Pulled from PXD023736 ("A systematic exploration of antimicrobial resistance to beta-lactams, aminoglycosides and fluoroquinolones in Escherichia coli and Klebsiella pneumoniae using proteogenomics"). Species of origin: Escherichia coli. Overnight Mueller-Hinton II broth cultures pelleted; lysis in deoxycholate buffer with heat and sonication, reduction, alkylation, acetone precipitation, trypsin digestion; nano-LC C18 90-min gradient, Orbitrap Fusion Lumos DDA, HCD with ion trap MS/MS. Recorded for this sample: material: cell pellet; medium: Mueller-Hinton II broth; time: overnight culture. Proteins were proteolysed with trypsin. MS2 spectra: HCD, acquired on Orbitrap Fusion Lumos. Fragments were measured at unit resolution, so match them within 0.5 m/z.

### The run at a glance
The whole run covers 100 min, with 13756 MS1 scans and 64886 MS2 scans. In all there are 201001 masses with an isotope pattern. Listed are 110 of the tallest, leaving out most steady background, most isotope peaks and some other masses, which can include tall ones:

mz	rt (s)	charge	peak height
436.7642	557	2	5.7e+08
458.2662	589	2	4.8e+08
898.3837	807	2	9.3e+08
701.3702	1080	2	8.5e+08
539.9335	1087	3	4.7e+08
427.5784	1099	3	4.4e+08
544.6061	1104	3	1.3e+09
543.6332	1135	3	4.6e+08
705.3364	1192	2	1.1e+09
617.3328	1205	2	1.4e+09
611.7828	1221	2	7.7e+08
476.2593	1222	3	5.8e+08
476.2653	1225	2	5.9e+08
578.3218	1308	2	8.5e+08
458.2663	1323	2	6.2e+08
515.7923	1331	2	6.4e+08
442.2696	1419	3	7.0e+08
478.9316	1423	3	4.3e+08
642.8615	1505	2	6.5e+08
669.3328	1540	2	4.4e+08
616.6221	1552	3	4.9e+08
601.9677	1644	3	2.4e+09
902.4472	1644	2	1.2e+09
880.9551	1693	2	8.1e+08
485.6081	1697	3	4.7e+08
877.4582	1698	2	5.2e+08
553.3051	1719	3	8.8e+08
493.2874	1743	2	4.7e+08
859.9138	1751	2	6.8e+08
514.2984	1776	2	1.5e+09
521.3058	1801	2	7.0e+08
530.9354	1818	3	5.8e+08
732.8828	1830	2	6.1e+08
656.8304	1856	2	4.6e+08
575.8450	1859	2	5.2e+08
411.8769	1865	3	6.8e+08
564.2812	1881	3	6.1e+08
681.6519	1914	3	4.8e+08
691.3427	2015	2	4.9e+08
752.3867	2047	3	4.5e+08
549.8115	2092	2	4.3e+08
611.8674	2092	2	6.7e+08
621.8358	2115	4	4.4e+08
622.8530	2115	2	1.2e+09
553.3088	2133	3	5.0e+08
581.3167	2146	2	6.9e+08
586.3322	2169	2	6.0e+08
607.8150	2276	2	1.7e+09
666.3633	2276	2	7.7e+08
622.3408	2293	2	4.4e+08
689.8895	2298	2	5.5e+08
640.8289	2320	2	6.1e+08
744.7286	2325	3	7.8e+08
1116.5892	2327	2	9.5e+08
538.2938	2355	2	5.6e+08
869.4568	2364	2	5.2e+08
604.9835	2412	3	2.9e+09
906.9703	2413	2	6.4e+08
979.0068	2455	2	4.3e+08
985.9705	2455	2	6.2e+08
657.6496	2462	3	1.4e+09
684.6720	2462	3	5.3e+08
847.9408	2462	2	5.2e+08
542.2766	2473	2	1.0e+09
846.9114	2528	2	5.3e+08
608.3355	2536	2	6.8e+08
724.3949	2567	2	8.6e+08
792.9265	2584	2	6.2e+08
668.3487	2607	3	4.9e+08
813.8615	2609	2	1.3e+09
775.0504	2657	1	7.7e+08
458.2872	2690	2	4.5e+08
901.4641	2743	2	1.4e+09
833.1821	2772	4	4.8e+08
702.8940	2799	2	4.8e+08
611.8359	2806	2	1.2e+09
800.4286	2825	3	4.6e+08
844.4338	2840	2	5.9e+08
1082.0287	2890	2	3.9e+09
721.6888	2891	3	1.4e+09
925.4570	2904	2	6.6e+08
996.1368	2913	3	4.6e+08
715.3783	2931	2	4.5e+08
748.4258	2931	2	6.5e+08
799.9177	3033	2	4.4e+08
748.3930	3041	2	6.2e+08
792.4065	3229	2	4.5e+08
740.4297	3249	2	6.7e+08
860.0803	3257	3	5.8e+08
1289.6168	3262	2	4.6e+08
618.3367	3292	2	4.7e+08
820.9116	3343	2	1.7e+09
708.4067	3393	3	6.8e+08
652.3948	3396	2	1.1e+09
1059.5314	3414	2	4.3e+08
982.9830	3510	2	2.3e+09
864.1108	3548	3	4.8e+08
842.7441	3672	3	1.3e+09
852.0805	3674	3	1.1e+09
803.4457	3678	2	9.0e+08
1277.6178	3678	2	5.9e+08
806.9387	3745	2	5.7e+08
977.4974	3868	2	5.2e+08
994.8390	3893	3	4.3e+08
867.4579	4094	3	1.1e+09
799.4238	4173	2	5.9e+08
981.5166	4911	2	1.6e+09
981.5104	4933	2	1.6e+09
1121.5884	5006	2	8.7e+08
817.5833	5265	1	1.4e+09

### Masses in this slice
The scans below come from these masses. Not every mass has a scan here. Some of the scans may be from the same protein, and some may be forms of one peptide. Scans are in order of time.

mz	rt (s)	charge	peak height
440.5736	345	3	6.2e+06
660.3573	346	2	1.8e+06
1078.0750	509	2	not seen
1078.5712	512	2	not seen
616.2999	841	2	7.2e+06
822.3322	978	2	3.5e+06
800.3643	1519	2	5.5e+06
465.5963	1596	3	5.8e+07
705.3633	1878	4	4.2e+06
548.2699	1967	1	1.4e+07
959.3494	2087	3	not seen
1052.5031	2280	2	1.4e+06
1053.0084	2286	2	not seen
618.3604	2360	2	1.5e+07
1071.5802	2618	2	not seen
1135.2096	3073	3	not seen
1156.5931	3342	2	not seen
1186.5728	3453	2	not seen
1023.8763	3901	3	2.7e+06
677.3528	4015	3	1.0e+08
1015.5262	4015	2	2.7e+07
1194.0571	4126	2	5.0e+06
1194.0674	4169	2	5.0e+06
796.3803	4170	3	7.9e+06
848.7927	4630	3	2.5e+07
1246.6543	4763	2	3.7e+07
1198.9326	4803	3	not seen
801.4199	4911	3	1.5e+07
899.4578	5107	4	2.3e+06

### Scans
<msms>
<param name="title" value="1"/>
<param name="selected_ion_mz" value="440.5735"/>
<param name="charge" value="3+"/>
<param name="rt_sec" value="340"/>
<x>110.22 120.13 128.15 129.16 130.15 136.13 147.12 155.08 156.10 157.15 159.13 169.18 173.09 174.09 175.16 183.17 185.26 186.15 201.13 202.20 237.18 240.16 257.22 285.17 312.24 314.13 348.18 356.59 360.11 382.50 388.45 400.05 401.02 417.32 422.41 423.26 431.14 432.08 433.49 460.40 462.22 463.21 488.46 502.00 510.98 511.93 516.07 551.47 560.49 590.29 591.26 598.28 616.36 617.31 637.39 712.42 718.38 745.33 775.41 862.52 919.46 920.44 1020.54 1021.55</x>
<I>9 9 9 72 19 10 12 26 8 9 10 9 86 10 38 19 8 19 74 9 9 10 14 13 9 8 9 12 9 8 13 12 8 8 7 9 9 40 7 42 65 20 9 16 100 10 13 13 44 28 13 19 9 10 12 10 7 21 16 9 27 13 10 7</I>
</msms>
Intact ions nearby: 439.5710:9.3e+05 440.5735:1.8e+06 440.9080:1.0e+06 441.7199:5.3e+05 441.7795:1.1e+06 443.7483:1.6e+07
Peptide: AEVTGSGKKPW(+3.99)R
Conf.: 90%
Runners-up: none found
From: Large ribosomal subunit protein uL4 (rplD, P60725)
Fragment annotation:
173.09	a2
175.16	y1
183.17	y2++ or b2-H2O
201.13	b2
348.18	y2-NH3
388.45	y6++
432.08	y7++
460.40	y8++
462.22	y3
463.21	y3 M+1
510.98	y9++
551.47	y10-H2O++
560.49	y10++
590.29	y4
591.26	y4 M+1
718.38	y5
775.41	y6
862.52	y7
919.46	y8
920.44	y8 M+1
1020.54	y9
1021.55	y9 M+1

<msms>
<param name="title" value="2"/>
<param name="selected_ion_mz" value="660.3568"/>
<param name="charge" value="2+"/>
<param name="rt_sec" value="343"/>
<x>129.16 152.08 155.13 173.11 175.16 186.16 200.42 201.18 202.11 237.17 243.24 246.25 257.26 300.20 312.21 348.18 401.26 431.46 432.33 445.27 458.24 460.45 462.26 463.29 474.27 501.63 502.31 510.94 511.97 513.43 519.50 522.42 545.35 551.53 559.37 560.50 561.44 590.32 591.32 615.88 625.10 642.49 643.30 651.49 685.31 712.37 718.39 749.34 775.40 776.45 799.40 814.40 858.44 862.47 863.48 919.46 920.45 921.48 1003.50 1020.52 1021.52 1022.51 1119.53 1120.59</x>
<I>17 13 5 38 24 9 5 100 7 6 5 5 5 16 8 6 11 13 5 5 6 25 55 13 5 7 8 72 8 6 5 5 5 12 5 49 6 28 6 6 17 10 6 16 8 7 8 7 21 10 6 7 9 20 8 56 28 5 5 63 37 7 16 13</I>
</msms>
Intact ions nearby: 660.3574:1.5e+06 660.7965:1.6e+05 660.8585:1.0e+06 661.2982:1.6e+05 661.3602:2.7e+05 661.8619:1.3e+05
The same neutral mass as scan 1, at another charge and at about the same time. The peaks in common include scan 1's y5, y6, y7, y8, y8++, y9, y9++ and y10++.
Peptide: AEVTGSGKKPW(+3.99)R
Conf.: 90%
Runners-up: none found
From: Large ribosomal subunit protein uL4 (rplD, P60725)
Fragment annotation:
173.11	a2
175.16	y1
201.18	b2
300.20	b3
348.18	y2-NH3
401.26	b4
445.27	y3-NH3
458.24	b5
460.45	y8++
462.26	y3
463.29	y3 M+1
510.94	y9++
545.35	b6
551.53	y10-H2O++
560.50	y10++
590.32	y4
591.32	y4 M+1
625.10	y11++
651.49	p-H2O++
712.37	b8-H2O
718.39	y5
775.40	y6
776.45	y6 M+1
858.44	b9
862.47	y7
863.48	y7 M+1
919.46	y8
920.45	y8 M+1
1003.50	y9-NH3
1020.52	y9
1021.52	y9 M+1
1119.53	y10
1120.59	y10 M+1

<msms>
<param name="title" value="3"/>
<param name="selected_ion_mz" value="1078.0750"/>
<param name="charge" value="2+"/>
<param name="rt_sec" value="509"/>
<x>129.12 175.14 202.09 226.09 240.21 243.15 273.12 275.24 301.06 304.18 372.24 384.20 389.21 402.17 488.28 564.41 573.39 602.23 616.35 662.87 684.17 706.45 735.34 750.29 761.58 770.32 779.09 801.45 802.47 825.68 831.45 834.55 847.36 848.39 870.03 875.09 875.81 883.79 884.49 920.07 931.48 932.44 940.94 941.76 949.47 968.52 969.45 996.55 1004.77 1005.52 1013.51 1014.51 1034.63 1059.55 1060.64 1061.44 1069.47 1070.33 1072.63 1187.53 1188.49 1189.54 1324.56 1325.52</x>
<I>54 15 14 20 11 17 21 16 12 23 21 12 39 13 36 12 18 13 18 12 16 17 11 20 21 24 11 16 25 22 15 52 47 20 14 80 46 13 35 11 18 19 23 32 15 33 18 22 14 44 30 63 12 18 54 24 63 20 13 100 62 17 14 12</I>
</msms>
Peptide: SGGVTFAARPQDHSQKVNKK
Conf.: 99%
Runners-up: none found
From: Large ribosomal subunit protein uL4 (rplD, P60725)
Fragment annotation:
129.12	y1-H2O
202.09	b3
273.12	a4
275.24	y2
301.06	b4
372.24	y3-NH3
384.20	b5-H2O
389.21	y3
402.17	b5
488.28	y4
602.23	b7-H2O
616.35	y5
662.87	b13++
706.45	b14++
770.32	b15++
831.45	y7
834.55	b16++
847.36	b9
848.39	b9 M+1
940.94	b18++
968.52	y8
969.45	y8 M+1
1034.63	y19++
1069.47	p-H2O++
1072.63	b11
1187.53	b12
1188.49	b12 M+1
1324.56	b13
1325.52	b13 M+1

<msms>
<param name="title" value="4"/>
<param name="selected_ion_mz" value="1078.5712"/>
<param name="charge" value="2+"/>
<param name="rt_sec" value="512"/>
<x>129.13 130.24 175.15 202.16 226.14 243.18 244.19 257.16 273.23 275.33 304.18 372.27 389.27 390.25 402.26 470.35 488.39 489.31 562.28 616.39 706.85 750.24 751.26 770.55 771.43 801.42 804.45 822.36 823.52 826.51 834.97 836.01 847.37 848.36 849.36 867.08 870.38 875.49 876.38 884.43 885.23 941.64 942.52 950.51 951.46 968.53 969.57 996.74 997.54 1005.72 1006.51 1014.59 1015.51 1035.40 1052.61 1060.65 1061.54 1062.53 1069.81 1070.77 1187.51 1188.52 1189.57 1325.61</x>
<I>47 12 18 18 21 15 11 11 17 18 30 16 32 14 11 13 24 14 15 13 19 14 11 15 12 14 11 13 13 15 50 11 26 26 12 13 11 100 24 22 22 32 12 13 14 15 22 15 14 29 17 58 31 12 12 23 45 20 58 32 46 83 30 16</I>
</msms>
Relative to scan 3, the neutral mass is about 0.99 Da heavier. Recurring here: scan 3's b5, b9, b16++, y2, y3, y4, y5 and y8.
Peptide: SGGVTFAARPQ(+0.98)DHSQKVNKK
Conf.: 60%
Runners-up: SGGVTFAARPQDHSQ(+0.98)KVNKK (confidence 25%)
From: Large ribosomal subunit protein uL4 (rplD, P60725)
Fragment annotation for the leading candidate:
129.13	y1-H2O
202.16	b3
257.16	y2-H2O
273.23	a4
275.33	y2
372.27	y3-NH3
389.27	y3
402.26	b5
470.35	y4-H2O
488.39	y4
616.39	y5
804.45	y14++
834.97	b16++
847.37	b9
941.64	b18++
950.51	y8-H2O
951.46	y8-NH3
968.53	y8
1005.72	b19++
1069.81	p-H2O++
1188.52	b12
1189.57	b12 M+1
1325.61	b13

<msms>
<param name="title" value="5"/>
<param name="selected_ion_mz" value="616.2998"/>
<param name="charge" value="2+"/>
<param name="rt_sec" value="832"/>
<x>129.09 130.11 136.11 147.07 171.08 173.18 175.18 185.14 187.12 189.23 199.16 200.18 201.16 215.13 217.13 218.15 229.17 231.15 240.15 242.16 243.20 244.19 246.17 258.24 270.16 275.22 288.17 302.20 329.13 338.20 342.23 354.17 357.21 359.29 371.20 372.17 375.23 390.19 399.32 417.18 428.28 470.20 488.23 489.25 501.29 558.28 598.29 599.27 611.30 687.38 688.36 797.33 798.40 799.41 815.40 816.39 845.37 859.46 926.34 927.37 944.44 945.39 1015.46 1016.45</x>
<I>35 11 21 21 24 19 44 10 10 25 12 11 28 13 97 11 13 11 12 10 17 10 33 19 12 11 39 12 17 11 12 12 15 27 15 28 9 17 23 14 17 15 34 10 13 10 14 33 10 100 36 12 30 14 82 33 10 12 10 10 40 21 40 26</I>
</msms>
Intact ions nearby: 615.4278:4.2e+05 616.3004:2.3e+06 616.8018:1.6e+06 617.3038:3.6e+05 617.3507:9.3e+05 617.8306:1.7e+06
Peptide: TDAEQAQELAR
Conf.: 99%
Runners-up: none found
From: Pyridoxine 5'-phosphate synthase (pdxJ, P0A795)
Fragment annotation:
175.18	y1
199.16	b2-H2O
217.13	b2
229.17	y2-NH3
246.17	y2
270.16	b3-H2O
288.17	b3
342.23	y3-NH3
359.29	y3
417.18	b4
488.23	y4
489.25	y4 M+1
598.29	b6-H2O or y5-H2O
687.38	y6
688.36	y6 M+1
798.40	y7-NH3
799.41	y7-NH3 M+1
815.40	y7
816.39	y7 M+1
845.37	a8
944.44	y8
945.39	y8 M+1
1015.46	y9
1016.45	y9 M+1

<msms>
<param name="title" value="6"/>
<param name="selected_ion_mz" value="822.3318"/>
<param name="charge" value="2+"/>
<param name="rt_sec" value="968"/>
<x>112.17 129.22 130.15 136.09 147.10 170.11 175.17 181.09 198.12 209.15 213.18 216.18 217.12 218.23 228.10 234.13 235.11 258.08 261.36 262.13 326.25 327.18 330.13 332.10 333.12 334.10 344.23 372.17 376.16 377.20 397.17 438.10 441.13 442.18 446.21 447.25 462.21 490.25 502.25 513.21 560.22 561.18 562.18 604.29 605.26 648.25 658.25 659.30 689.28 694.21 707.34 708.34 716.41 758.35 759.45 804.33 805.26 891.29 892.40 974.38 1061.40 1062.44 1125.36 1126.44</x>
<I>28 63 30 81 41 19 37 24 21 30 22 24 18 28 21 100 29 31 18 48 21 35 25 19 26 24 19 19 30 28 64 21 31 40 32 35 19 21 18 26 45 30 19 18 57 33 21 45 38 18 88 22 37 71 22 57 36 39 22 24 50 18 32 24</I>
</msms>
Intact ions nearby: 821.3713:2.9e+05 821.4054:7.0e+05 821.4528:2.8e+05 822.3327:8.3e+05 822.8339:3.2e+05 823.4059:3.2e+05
Peptide: SGINM(+15.99)SM(+15.99)SDEYYSK
Conf.: 99%
Runners-up: none found
From: Periplasmic beta-glucosidase (bglX, P33363)
Fragment annotation:
136.09	Y immonium
147.10	y1
216.18	y2-H2O
234.13	y2
258.08	b3
344.23	a4
372.17	b4
397.17	y3
446.21	y7++
502.25	b5-NH3
560.22	y4
689.28	y5
694.21	y11++
804.33	y6
805.26	y6 M+1
891.29	y7
892.40	y7 M+1
1125.36	y9
1126.44	y9 M+1

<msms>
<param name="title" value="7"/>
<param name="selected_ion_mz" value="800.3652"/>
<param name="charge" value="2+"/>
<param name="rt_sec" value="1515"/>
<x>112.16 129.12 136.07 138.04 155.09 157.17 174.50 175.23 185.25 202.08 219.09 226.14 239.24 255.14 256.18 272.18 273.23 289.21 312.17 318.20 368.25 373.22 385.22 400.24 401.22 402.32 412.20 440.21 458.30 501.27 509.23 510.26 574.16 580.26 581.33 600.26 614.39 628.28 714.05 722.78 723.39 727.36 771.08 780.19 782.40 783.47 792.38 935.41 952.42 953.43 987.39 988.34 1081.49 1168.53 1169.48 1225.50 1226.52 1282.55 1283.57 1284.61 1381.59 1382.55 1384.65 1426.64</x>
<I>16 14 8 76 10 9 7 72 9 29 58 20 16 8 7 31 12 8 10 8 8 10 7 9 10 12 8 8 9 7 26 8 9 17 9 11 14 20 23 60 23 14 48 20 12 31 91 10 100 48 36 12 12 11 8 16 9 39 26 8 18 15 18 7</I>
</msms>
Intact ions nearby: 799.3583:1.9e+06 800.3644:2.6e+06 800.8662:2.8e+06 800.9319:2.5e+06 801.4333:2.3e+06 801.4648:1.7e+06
Peptide: AM(+15.99)VGGSEPQFAGYNR
Conf.: 99%
Runners-up: none found
From: Penicillin-binding protein 1B (mrcB, P02919)
Fragment annotation:
136.07	Y immonium
157.17	y1-H2O
175.23	y1
219.09	b2
289.21	y2
318.20	b3
501.27	b6-H2O
509.23	y4
510.26	y4 M+1
580.26	y5
581.33	y5 M+1
727.36	y6
935.41	y8-NH3
952.42	y8
953.43	y8 M+1
1081.49	y9
1168.53	y10
1169.48	y10 M+1
1225.50	y11
1226.52	y11 M+1
1282.55	y12
1283.57	y12 M+1
1381.59	y13
1382.55	y13 M+1

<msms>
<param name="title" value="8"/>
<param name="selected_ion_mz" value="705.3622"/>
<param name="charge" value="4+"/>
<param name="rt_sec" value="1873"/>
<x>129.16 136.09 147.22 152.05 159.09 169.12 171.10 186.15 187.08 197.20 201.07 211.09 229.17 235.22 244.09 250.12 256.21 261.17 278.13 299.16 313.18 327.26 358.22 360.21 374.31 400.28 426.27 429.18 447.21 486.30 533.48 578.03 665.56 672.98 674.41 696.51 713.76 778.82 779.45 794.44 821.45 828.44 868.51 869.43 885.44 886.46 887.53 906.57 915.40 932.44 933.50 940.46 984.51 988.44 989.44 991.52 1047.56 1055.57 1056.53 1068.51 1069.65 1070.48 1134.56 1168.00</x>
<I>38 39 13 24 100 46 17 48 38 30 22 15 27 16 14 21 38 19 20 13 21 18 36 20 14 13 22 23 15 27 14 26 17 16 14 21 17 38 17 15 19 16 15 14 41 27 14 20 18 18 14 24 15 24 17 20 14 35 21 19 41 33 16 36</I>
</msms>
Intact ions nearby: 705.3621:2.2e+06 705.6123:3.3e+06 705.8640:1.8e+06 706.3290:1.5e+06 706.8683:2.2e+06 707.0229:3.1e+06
Peptide: SVGQIPVYYSHLNTGRPYNADKPNK
Conf.: 99%
Runners-up: none found
From: Periplasmic beta-glucosidase (bglX, P33363)
Fragment annotation:
129.16	y1-H2O
136.09	Y immonium
147.22	y1
159.09	a2
169.12	b2-H2O
261.17	y2
358.22	y3
486.30	y4
672.98	b12++
778.82	y20+++ or b21+++
794.44	y14++
906.57	y16++
932.44	y8-NH3
988.44	y17++
1069.65	y18++
1168.00	y20++

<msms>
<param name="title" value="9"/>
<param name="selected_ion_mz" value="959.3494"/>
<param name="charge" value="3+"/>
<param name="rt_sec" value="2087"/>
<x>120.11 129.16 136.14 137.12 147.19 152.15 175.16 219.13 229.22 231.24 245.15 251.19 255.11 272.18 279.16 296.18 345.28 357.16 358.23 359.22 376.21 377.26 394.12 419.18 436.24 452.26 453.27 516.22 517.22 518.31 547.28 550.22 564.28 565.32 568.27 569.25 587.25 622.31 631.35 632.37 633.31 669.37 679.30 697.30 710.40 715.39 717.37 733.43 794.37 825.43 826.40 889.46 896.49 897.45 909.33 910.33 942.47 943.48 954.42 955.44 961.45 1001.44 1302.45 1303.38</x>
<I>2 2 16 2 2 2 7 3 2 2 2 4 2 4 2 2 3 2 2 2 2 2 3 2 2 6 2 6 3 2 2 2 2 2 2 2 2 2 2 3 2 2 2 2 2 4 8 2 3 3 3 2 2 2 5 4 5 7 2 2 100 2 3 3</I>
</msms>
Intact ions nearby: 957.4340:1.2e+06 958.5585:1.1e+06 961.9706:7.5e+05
Peptide: RYEDDDDYDDYDDYEDEEPM(+15.99)PR
Conf.: 99%
Runners-up: none found
From: Penicillin-binding protein 1B (mrcB, P02919)
Fragment annotation:
129.16	a1
136.14	Y immonium
175.16	y1
272.18	y2
419.18	y3
516.22	y4
564.28	b4
679.30	b5
697.30	y11-H2O++
733.43	b11++
794.37	b6
909.33	b7
1302.45	b10
1303.38	b10 M+1

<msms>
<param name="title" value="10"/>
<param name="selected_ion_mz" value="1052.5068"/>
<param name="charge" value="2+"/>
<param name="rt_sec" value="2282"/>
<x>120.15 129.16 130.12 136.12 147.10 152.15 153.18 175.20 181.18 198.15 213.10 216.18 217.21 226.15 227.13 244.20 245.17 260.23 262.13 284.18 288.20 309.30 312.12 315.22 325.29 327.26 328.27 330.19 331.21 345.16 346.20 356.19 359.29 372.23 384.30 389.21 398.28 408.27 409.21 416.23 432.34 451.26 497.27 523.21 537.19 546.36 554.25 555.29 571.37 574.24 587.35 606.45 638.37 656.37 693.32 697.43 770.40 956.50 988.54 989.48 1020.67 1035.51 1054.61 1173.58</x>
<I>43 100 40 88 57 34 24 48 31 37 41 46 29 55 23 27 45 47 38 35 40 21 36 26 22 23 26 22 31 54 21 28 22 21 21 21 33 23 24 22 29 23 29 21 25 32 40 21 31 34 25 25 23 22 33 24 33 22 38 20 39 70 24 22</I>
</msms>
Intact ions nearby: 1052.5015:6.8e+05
Peptide: KSEPM(+15.99)LNDTESYFNTAIK
Conf.: 90%
Runners-up: none found
From: Maltose operon periplasmic protein (malM, P03841)
Fragment annotation:
120.15	F immonium
129.16	y1-H2O
136.12	Y immonium
147.10	y1
198.15	b2-H2O
216.18	b2
260.23	y2
327.26	b3-H2O
328.27	b3-NH3
331.21	y3
345.16	b3
432.34	y4
546.36	y5
587.35	y10++
693.32	y6
988.54	y17++
1173.58	y10

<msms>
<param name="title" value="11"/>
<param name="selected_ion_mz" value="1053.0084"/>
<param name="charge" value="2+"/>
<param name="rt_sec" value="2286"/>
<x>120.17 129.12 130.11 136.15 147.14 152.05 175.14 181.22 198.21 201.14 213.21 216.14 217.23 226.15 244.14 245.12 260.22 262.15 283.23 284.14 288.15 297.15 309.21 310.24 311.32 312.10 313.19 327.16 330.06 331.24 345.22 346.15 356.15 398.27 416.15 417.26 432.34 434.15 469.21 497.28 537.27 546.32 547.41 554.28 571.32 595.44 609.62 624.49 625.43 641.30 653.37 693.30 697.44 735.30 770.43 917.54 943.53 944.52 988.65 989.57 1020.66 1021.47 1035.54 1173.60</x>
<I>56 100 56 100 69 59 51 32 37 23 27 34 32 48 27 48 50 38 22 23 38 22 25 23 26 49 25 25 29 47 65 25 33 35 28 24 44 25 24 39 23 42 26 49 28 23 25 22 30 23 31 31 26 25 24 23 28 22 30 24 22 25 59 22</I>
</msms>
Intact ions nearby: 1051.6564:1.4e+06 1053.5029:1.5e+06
Peptide: KSEPM(+15.99)LNDTESYFNTAIK selected as M+1
Conf.: 98%
Runners-up: none found
From: Maltose operon periplasmic protein (malM, P03841)
Fragment annotation:
120.17	F immonium
129.12	y1-H2O
136.15	Y immonium
147.14	y1
198.21	b2-H2O
216.14	b2
260.22	y2
327.16	b3-H2O
331.24	y3
345.22	b3
432.34	y4
546.32	y5
571.32	b5-H2O
693.30	y6
943.53	y8
988.65	y17++
1173.60	y10

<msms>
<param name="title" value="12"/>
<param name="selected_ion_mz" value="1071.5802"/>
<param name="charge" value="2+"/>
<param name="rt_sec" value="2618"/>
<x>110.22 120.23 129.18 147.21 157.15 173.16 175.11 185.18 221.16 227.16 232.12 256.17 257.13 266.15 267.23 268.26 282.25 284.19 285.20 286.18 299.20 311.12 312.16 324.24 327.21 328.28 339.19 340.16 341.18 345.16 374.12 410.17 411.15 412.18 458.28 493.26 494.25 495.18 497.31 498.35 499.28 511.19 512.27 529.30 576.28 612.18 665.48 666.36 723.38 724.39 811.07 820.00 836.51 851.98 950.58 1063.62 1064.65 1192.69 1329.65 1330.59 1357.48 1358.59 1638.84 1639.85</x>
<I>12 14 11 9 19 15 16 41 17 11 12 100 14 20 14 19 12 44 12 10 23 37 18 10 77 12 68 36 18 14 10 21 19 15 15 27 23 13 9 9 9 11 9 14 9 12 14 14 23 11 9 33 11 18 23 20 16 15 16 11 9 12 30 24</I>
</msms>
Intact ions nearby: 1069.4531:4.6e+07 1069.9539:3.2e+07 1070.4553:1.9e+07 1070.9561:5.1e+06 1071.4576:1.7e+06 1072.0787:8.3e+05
Peptide: AIAAIPEM(+15.99)HELNIGHAIIGR
Conf.: 99%
Runners-up: none found
From: Pyridoxine 5'-phosphate synthase (pdxJ, P0A795)
Fragment annotation:
110.22	H immonium
157.15	a2 or y1-H2O
175.11	y1
185.18	b2
232.12	y2
256.17	b3
299.20	a4
327.21	b4
345.16	y3
458.28	y4
529.30	y5
665.48	y12++
666.36	y6 or b7
723.38	y7
724.39	y7 M+1
836.51	y8
851.98	y15++
950.58	y9 or b9
1063.62	y10
1064.65	y10 M+1
1192.69	y11
1329.65	y12
1330.59	y12 M+1

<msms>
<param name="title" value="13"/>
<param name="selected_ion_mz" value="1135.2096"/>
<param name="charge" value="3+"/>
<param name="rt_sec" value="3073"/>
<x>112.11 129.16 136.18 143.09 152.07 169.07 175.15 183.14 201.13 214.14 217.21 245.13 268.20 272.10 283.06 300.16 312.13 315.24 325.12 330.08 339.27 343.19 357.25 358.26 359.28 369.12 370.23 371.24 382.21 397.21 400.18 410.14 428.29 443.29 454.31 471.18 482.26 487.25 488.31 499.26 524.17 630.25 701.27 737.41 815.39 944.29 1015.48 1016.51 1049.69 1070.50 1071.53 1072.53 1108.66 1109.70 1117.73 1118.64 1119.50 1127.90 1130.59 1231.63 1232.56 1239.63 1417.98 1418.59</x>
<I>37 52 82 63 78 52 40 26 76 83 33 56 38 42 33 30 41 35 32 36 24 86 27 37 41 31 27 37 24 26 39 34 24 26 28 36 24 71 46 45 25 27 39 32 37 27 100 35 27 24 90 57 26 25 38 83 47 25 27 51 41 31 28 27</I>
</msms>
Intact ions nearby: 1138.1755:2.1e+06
Against scan 5, the neutral mass is about 2172.02 Da heavier. The peaks in common include scan 5's y1, y3, y4, y7 and y9.
Peptide: AAAEVGAPFIEIHTGC(+57.02)YADAKTDAEQAQELAR
Conf.: 90%
Runners-up: none found
From: Pyridoxine 5'-phosphate synthase (pdxJ, P0A795)
Fragment annotation:
136.18	Y immonium
143.09	b2
175.15	y1
214.14	b3
325.12	b4-H2O
343.19	b4
359.28	y3
482.26	b6-NH3
488.31	y4
499.26	b6
815.39	y7
1015.48	y9
1016.51	y9 M+1
1049.69	y19++
1130.59	y10
1231.63	y11
1232.56	y11 M+1
1417.98	y25++

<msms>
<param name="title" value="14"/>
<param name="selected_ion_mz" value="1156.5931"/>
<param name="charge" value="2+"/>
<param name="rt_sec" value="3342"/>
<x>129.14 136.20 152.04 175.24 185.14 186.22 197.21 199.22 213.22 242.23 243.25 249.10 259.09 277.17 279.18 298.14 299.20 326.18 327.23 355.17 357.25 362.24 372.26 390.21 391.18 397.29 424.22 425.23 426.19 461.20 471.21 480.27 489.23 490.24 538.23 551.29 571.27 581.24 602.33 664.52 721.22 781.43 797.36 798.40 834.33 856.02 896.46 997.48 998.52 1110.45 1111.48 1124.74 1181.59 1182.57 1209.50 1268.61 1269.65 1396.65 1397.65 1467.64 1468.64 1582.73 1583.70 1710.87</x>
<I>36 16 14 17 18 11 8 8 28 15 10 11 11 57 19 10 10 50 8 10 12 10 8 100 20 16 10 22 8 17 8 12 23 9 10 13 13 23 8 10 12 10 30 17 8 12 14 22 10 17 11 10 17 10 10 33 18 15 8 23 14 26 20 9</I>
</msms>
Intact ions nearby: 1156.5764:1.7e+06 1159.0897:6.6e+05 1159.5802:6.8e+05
Peptide: M(+15.99)ELVLKDAQSALTVSETTFGR
Conf.: 99%
Runners-up: none found
From: Large ribosomal subunit protein uL4 (rplD, P60725)
Fragment annotation:
175.24	y1
249.10	a2
259.09	b2-H2O
277.17	b2
362.24	a3 or y3-NH3
372.26	b3-H2O
390.21	b3
391.18	b3 M+1
461.20	a4
471.21	b4-H2O
480.27	y4
489.23	b4
490.24	b4 M+1
581.24	y5
602.33	b5
797.36	y7
798.40	y7 M+1
856.02	y16++
896.46	y8
997.48	y9
998.52	y9 M+1
1110.45	y10
1111.48	y10 M+1
1181.59	y11
1182.57	y11 M+1
1268.61	y12
1269.65	y12 M+1
1396.65	y13
1397.65	y13 M+1
1467.64	y14
1468.64	y14 M+1
1582.73	y15
1583.70	y15 M+1
1710.87	y16

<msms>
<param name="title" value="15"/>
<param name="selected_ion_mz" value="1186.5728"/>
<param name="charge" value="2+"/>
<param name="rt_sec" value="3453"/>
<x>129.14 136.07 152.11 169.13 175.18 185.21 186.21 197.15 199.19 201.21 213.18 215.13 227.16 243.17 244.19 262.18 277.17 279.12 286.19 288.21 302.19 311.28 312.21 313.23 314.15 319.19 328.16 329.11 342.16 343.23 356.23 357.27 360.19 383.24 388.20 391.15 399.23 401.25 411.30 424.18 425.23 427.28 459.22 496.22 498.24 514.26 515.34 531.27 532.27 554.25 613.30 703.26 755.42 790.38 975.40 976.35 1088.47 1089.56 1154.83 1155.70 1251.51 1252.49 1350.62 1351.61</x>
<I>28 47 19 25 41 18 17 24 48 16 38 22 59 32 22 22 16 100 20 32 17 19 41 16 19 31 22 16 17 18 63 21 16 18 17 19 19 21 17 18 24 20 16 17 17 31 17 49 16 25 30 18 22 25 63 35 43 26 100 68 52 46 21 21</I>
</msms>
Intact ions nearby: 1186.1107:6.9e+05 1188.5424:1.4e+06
Peptide: ILELYM(+15.99)NEVYLGQSGDNEIR
Conf.: 99%
Runners-up: none found
From: Penicillin-binding protein 1B (mrcB, P02919)
Fragment annotation:
136.07	Y immonium
175.18	y1
199.19	a2
227.16	b2
288.21	y2
328.16	a3
356.23	b3
357.27	b3 M+1
399.23	y3-H2O
514.26	y4-NH3
531.27	y4
532.27	y4 M+1
703.26	y6
790.38	y7
975.40	y9
976.35	y9 M+1
1088.47	y10
1089.56	y10 M+1
1251.51	y11
1252.49	y11 M+1
1350.62	y12
1351.61	y12 M+1

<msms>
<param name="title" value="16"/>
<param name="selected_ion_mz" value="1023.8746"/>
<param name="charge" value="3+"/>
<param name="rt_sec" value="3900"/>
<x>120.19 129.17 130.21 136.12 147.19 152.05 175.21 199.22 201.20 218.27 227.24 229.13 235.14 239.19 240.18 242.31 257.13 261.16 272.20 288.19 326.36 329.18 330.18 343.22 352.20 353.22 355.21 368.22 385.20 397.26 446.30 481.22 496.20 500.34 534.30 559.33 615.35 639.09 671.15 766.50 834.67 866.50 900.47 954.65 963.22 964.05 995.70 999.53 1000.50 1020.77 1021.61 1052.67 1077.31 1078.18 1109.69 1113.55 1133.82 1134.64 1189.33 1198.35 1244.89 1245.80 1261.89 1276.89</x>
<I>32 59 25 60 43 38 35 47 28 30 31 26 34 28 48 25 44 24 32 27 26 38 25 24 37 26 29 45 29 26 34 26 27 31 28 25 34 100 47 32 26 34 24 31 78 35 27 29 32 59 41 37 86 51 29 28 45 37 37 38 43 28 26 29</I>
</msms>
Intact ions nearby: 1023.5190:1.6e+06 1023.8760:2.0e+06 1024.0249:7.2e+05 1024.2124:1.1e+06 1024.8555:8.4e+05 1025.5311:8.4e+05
Peptide: LLQQQQIIDQ(+0.98)ELYDM(+15.99)LSARPLGVQPR
Conf.: 50%
Runners-up: LLQQQQIIDQELYDM(+15.99)LSARPLGVQPR selected as M+1 (confidence 15%); LLQQQQIIDQELYDM(+15.99)LSARPLGVQ(+0.98)PR (confidence 10%)
From: Penicillin-binding protein 1B (mrcB, P02919), if the peptide is right
Fragment annotation for the leading candidate:
136.12	Y immonium
175.21	y1
199.22	a2
227.24	b2
242.31	b4++
272.20	y2
355.21	b3
481.22	y4-H2O
766.50	y7
866.50	y15++
995.70	y17++ or b16++
1109.69	y19++

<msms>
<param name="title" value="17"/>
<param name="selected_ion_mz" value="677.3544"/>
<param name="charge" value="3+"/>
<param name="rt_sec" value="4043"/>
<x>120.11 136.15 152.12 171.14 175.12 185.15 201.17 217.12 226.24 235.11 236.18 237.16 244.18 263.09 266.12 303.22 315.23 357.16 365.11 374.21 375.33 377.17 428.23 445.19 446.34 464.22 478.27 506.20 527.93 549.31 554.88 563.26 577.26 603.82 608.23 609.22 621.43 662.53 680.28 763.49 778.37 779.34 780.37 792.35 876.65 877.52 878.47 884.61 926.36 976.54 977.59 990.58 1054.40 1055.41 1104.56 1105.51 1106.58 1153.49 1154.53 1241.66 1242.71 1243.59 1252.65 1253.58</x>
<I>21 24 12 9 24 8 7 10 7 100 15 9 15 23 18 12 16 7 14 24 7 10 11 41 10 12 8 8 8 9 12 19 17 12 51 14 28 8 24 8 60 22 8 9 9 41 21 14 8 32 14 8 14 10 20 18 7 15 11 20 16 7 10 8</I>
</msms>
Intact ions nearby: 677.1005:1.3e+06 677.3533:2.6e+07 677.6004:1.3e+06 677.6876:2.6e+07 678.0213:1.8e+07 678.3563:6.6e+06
Peptide: DFNEALVHQVVVAYAAGAR
Conf.: 99%
Runners-up: none found
From: Large ribosomal subunit protein uL4 (rplD, P60725)
Fragment annotation:
120.11	F immonium
136.15	Y immonium
152.12	y3++
175.12	y1
235.11	a2
263.09	b2
303.22	y3
357.16	y4-NH3
374.21	y4
375.33	y4 M+1
377.17	b3
428.23	y5-NH3
445.19	y5
446.34	y5 M+1
506.20	b4
527.93	b9++
577.26	b5
608.23	y6
609.22	y6 M+1
621.43	y12++
778.37	y8
779.34	y8 M+1
877.52	y9
878.47	y9 M+1
884.61	y17++
926.36	b8
976.54	y10
977.59	y10 M+1
1054.40	b9
1055.41	b9 M+1
1104.56	y11
1153.49	b10
1154.53	b10 M+1
1241.66	y12
1242.71	y12 M+1
1252.65	b11
1253.58	b11 M+1

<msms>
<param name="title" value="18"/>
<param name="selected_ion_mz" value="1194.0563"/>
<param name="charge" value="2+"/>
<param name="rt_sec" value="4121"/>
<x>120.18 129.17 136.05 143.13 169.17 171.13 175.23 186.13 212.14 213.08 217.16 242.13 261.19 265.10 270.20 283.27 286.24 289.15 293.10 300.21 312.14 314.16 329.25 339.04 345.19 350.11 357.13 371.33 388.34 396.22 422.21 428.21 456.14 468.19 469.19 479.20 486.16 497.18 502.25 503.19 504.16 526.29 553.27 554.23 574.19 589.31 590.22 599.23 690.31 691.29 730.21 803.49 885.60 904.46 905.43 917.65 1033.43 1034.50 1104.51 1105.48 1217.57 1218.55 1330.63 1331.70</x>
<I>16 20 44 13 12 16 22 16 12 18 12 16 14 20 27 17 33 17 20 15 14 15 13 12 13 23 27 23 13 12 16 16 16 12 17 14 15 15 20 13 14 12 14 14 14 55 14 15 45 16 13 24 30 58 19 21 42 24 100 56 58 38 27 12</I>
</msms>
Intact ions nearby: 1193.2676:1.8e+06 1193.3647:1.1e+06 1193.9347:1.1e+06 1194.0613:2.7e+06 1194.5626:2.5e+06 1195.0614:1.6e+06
Peptide: YEGFGPN(+0.98)GSM(+15.99)IIAETLTSNVNR
Conf.: 90%
Runners-up: none found
From: Probable transcriptional regulatory protein YeeN (yeeN, Q8X8V5)
Fragment annotation:
120.18	F immonium
175.23	y1
265.10	a2
289.15	y2
293.10	b2
350.11	b3
388.34	y3
469.19	a4
479.20	b4-H2O
497.18	b4
502.25	y4
526.29	a5
554.23	b5
589.31	y5
590.22	y5 M+1
690.31	y6
691.29	y6 M+1
803.49	y7
904.46	y8
905.43	y8 M+1
917.65	y17++
1033.43	y9
1034.50	y9 M+1
1104.51	y10
1105.48	y10 M+1
1217.57	y11
1218.55	y11 M+1
1330.63	y12
1331.70	y12 M+1

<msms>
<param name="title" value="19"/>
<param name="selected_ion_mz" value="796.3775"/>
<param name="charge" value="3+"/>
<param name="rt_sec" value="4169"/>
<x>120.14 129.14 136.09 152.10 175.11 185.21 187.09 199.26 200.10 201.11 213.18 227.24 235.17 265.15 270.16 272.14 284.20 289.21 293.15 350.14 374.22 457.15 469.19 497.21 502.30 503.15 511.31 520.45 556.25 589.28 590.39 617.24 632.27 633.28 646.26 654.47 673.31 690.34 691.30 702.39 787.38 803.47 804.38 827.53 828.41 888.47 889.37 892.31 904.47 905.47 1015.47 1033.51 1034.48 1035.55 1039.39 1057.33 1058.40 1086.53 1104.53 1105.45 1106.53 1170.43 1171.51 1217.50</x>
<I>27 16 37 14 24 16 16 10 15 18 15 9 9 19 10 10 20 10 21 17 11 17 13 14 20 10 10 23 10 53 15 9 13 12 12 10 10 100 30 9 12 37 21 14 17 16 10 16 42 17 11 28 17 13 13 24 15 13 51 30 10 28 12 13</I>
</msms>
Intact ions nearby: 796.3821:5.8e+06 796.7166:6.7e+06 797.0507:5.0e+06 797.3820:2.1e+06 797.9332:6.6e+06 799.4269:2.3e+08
The same neutral mass as scan 18, at another charge. The peaks in common include that scan's y4, y5, y6, y7, y8, y9, y10 and y11.
Peptide: YEGFGPN(+0.98)GSM(+15.99)IIAETLTSNVNR
Conf.: 90%
Runners-up: none found
From: Probable transcriptional regulatory protein YeeN (yeeN, Q8X8V5)
Fragment annotation:
120.14	F immonium
136.09	Y immonium
175.11	y1
265.15	a2
272.14	y2-NH3
289.21	y2
293.15	b2
350.14	b3
469.19	a4
497.21	b4
502.30	y4
589.28	y5
590.39	y5 M+1
673.31	y6-NH3
690.34	y6
691.30	y6 M+1
803.47	y7
804.38	y7 M+1
892.31	b9-H2O
904.47	y8
905.47	y8 M+1
1015.47	y9-H2O
1033.51	y9
1034.48	y9 M+1
1039.39	b10-H2O
1057.33	b10
1058.40	b10 M+1
1086.53	y10-H2O
1104.53	y10
1105.45	y10 M+1
1170.43	b11
1171.51	b11 M+1
1217.50	y11

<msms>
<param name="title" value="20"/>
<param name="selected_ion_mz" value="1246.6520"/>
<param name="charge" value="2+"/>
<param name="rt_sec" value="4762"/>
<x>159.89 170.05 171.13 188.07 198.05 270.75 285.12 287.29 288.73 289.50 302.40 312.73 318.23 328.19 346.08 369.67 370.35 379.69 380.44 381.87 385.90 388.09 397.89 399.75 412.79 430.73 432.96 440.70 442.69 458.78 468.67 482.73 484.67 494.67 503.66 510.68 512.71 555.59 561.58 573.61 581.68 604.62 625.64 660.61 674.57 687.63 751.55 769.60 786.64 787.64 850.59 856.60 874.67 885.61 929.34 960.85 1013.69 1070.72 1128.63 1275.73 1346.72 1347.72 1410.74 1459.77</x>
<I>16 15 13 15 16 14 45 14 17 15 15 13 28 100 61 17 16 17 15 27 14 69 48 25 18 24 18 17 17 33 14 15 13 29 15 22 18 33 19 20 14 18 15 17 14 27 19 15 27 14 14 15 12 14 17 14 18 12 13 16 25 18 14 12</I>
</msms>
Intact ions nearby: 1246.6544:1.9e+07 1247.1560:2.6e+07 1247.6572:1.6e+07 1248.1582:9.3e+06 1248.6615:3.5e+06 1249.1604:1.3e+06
Peptide: DATGIDPVSLIAFDKVVM(+15.99)TADAVK
Conf.: 90%
Runners-up: none found
From: Large ribosomal subunit protein uL4 (rplD, P60725)
Fragment annotation:
503.66	y5
555.59	b6-H2O
573.61	b6
604.62	y6
751.55	y7 or b8-H2O
769.60	b8
850.59	y8
856.60	b9
960.85	y18++
1410.74	y13

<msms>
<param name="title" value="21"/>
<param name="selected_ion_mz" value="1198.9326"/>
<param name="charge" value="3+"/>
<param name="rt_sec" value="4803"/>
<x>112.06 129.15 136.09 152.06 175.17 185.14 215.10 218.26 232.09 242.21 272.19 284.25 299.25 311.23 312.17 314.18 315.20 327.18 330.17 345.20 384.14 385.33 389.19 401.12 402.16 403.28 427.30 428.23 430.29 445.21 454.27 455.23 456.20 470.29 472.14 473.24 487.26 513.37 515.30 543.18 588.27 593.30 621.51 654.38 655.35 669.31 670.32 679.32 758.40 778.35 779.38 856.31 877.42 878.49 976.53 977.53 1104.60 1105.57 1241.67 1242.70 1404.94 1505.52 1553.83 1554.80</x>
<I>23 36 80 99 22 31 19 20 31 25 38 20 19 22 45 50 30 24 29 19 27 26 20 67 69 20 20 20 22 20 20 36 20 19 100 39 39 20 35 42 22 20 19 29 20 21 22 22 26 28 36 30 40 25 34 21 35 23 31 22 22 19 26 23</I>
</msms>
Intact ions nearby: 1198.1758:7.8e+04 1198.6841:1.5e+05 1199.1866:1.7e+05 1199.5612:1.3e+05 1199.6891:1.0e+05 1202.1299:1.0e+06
Peptide: DAQSALTVSETTFGRDFN(+0.98)EALVHQVVVAYAAGAR
Conf.: 45%
Runners-up: DAQSALTVSETTFGRDFNEALVHQVVVAYAAGAR selected as M+1 (confidence 20%); DAQSALTVSETTFGR(+0.98)DFNEALVHQVVVAYAAGAR (confidence 10%); DAQSALTVSETTFGRDFNEALVHQ(+0.98)VVVAYAAGAR (confidence 10%)
From: Large ribosomal subunit protein uL4 (rplD, P60725), if the peptide is right
Fragment annotation for the leading candidate:
136.09	Y immonium
152.06	y3++
175.17	y1
384.14	b4-H2O
402.16	b4
403.28	b4 M+1
427.30	y5-H2O
428.23	y5-NH3
445.21	y5
455.23	b5-H2O
621.51	y12++
669.31	b7-H2O
670.32	b7-NH3
679.32	y7
758.40	a8
778.35	y8
877.42	y9
878.49	y9 M+1
976.53	y10
977.53	y10 M+1
1104.60	y11
1105.57	y11 M+1
1241.67	y12
1242.70	y12 M+1
1505.52	y28++

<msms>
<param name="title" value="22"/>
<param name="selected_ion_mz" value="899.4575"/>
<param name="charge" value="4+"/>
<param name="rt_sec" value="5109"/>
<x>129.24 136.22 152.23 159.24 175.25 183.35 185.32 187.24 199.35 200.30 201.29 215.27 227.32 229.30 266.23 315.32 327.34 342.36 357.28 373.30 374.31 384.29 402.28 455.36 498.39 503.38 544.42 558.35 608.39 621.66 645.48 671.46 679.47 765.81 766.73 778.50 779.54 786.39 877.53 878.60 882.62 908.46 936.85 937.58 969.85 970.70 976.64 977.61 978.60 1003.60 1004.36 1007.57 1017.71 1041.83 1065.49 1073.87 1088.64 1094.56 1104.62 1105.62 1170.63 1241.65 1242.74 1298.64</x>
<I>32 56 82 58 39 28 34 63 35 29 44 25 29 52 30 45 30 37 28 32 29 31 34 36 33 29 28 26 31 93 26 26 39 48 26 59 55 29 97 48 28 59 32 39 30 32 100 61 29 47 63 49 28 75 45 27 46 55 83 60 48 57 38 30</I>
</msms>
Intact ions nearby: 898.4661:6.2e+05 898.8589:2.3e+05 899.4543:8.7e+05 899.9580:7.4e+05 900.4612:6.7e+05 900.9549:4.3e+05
Peptide: DAQSALTVSETTFGRDFNEALVHQVVVAYAAGAR selected as M+1
Conf.: 80%
Runners-up: DAQSALTVSETTFGRDFNEALVHQ(+0.98)VVVAYAAGAR (confidence 5%)
From: Large ribosomal subunit protein uL4 (rplD, P60725)
Fragment annotation for the leading candidate:
136.22	Y immonium
175.25	y1
187.24	b2
315.32	b3
357.28	y4-NH3
374.31	y4
402.28	b4
558.35	a6
608.39	y6
679.47	y7
778.50	y8
786.39	b8
877.53	y9
878.60	y9 M+1
976.64	y10
977.61	y10 M+1
1003.60	y28+++
1104.62	y11
1105.62	y11 M+1
1241.65	y12
1242.74	y12 M+1

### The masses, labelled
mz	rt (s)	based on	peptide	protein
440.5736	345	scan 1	AEVTGSGKKPW(+3.99)R	rplD
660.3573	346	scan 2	AEVTGSGKKPW(+3.99)R	rplD
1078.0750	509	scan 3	SGGVTFAARPQDHSQKVNKK	rplD
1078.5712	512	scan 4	SGGVTFAARPQ(+0.98)DHSQKVNKK (site uncertain)	rplD
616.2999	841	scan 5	TDAEQAQELAR	pdxJ
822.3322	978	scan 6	SGINM(+15.99)SM(+15.99)SDEYYSK	bglX
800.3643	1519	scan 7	AM(+15.99)VGGSEPQFAGYNR	mrcB
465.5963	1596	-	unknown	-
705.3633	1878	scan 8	SVGQIPVYYSHLNTGRPYNADKPNK	bglX
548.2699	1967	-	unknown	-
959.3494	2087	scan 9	RYEDDDDYDDYDDYEDEEPM(+15.99)PR	mrcB
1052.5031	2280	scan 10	KSEPM(+15.99)LNDTESYFNTAIK	malM
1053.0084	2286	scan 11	KSEPM(+15.99)LNDTESYFNTAIK selected as M+1	malM
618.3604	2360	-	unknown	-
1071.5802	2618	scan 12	AIAAIPEM(+15.99)HELNIGHAIIGR	pdxJ
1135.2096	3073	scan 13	AAAEVGAPFIEIHTGC(+57.02)YADAKTDAEQAQELAR	pdxJ
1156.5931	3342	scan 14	M(+15.99)ELVLKDAQSALTVSETTFGR	rplD
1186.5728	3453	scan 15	ILELYM(+15.99)NEVYLGQSGDNEIR	mrcB
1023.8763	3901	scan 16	LLQQQQIIDQ(+0.98)ELYDM(+15.99)LSARPLGVQPR (uncertain)	mrcB, if the peptide is right
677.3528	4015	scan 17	DFNEALVHQVVVAYAAGAR	rplD
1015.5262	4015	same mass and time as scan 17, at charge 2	DFNEALVHQVVVAYAAGAR	rplD
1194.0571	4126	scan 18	YEGFGPN(+0.98)GSM(+15.99)IIAETLTSNVNR	yeeN
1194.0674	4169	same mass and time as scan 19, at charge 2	YEGFGPN(+0.98)GSM(+15.99)IIAETLTSNVNR	yeeN
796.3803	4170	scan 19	YEGFGPN(+0.98)GSM(+15.99)IIAETLTSNVNR	yeeN
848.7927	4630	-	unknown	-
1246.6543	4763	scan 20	DATGIDPVSLIAFDKVVM(+15.99)TADAVK	rplD
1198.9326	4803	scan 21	DAQSALTVSETTFGRDFN(+0.98)EALVHQVVVAYAAGAR (only a guess)	rplD, if the peptide is right
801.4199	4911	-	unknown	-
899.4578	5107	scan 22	DAQSALTVSETTFGRDFNEALVHQVVVAYAAGAR selected as M+1 (uncertain)	rplD

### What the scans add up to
- Scans 1, 2, 3, 4, 14, 17, 20 and 22: 6 peptides of Large ribosomal subunit protein uL4 (rplD, P60725). These scans cover residues 1-40, 50-61, 80-99 and 171-194 of its 201 residues. Scan 21 may belong here too.
- Scans 5, 12 and 13: 3 peptides of Pyridoxine 5'-phosphate synthase (pdxJ, P0A795). These scans cover residues 143-174 and 202-221 of its 243 residues.
- Scans 6 and 8: 2 peptides of Periplasmic beta-glucosidase (bglX, P33363). These scans cover residues 313-326 and 602-626 of its 765 residues.
- Scans 7, 9 and 15: 3 peptides of Penicillin-binding protein 1B (mrcB, P02919). These scans cover residues 27-48, 306-325 and 486-500 of its 844 residues. Scan 16 may belong here too.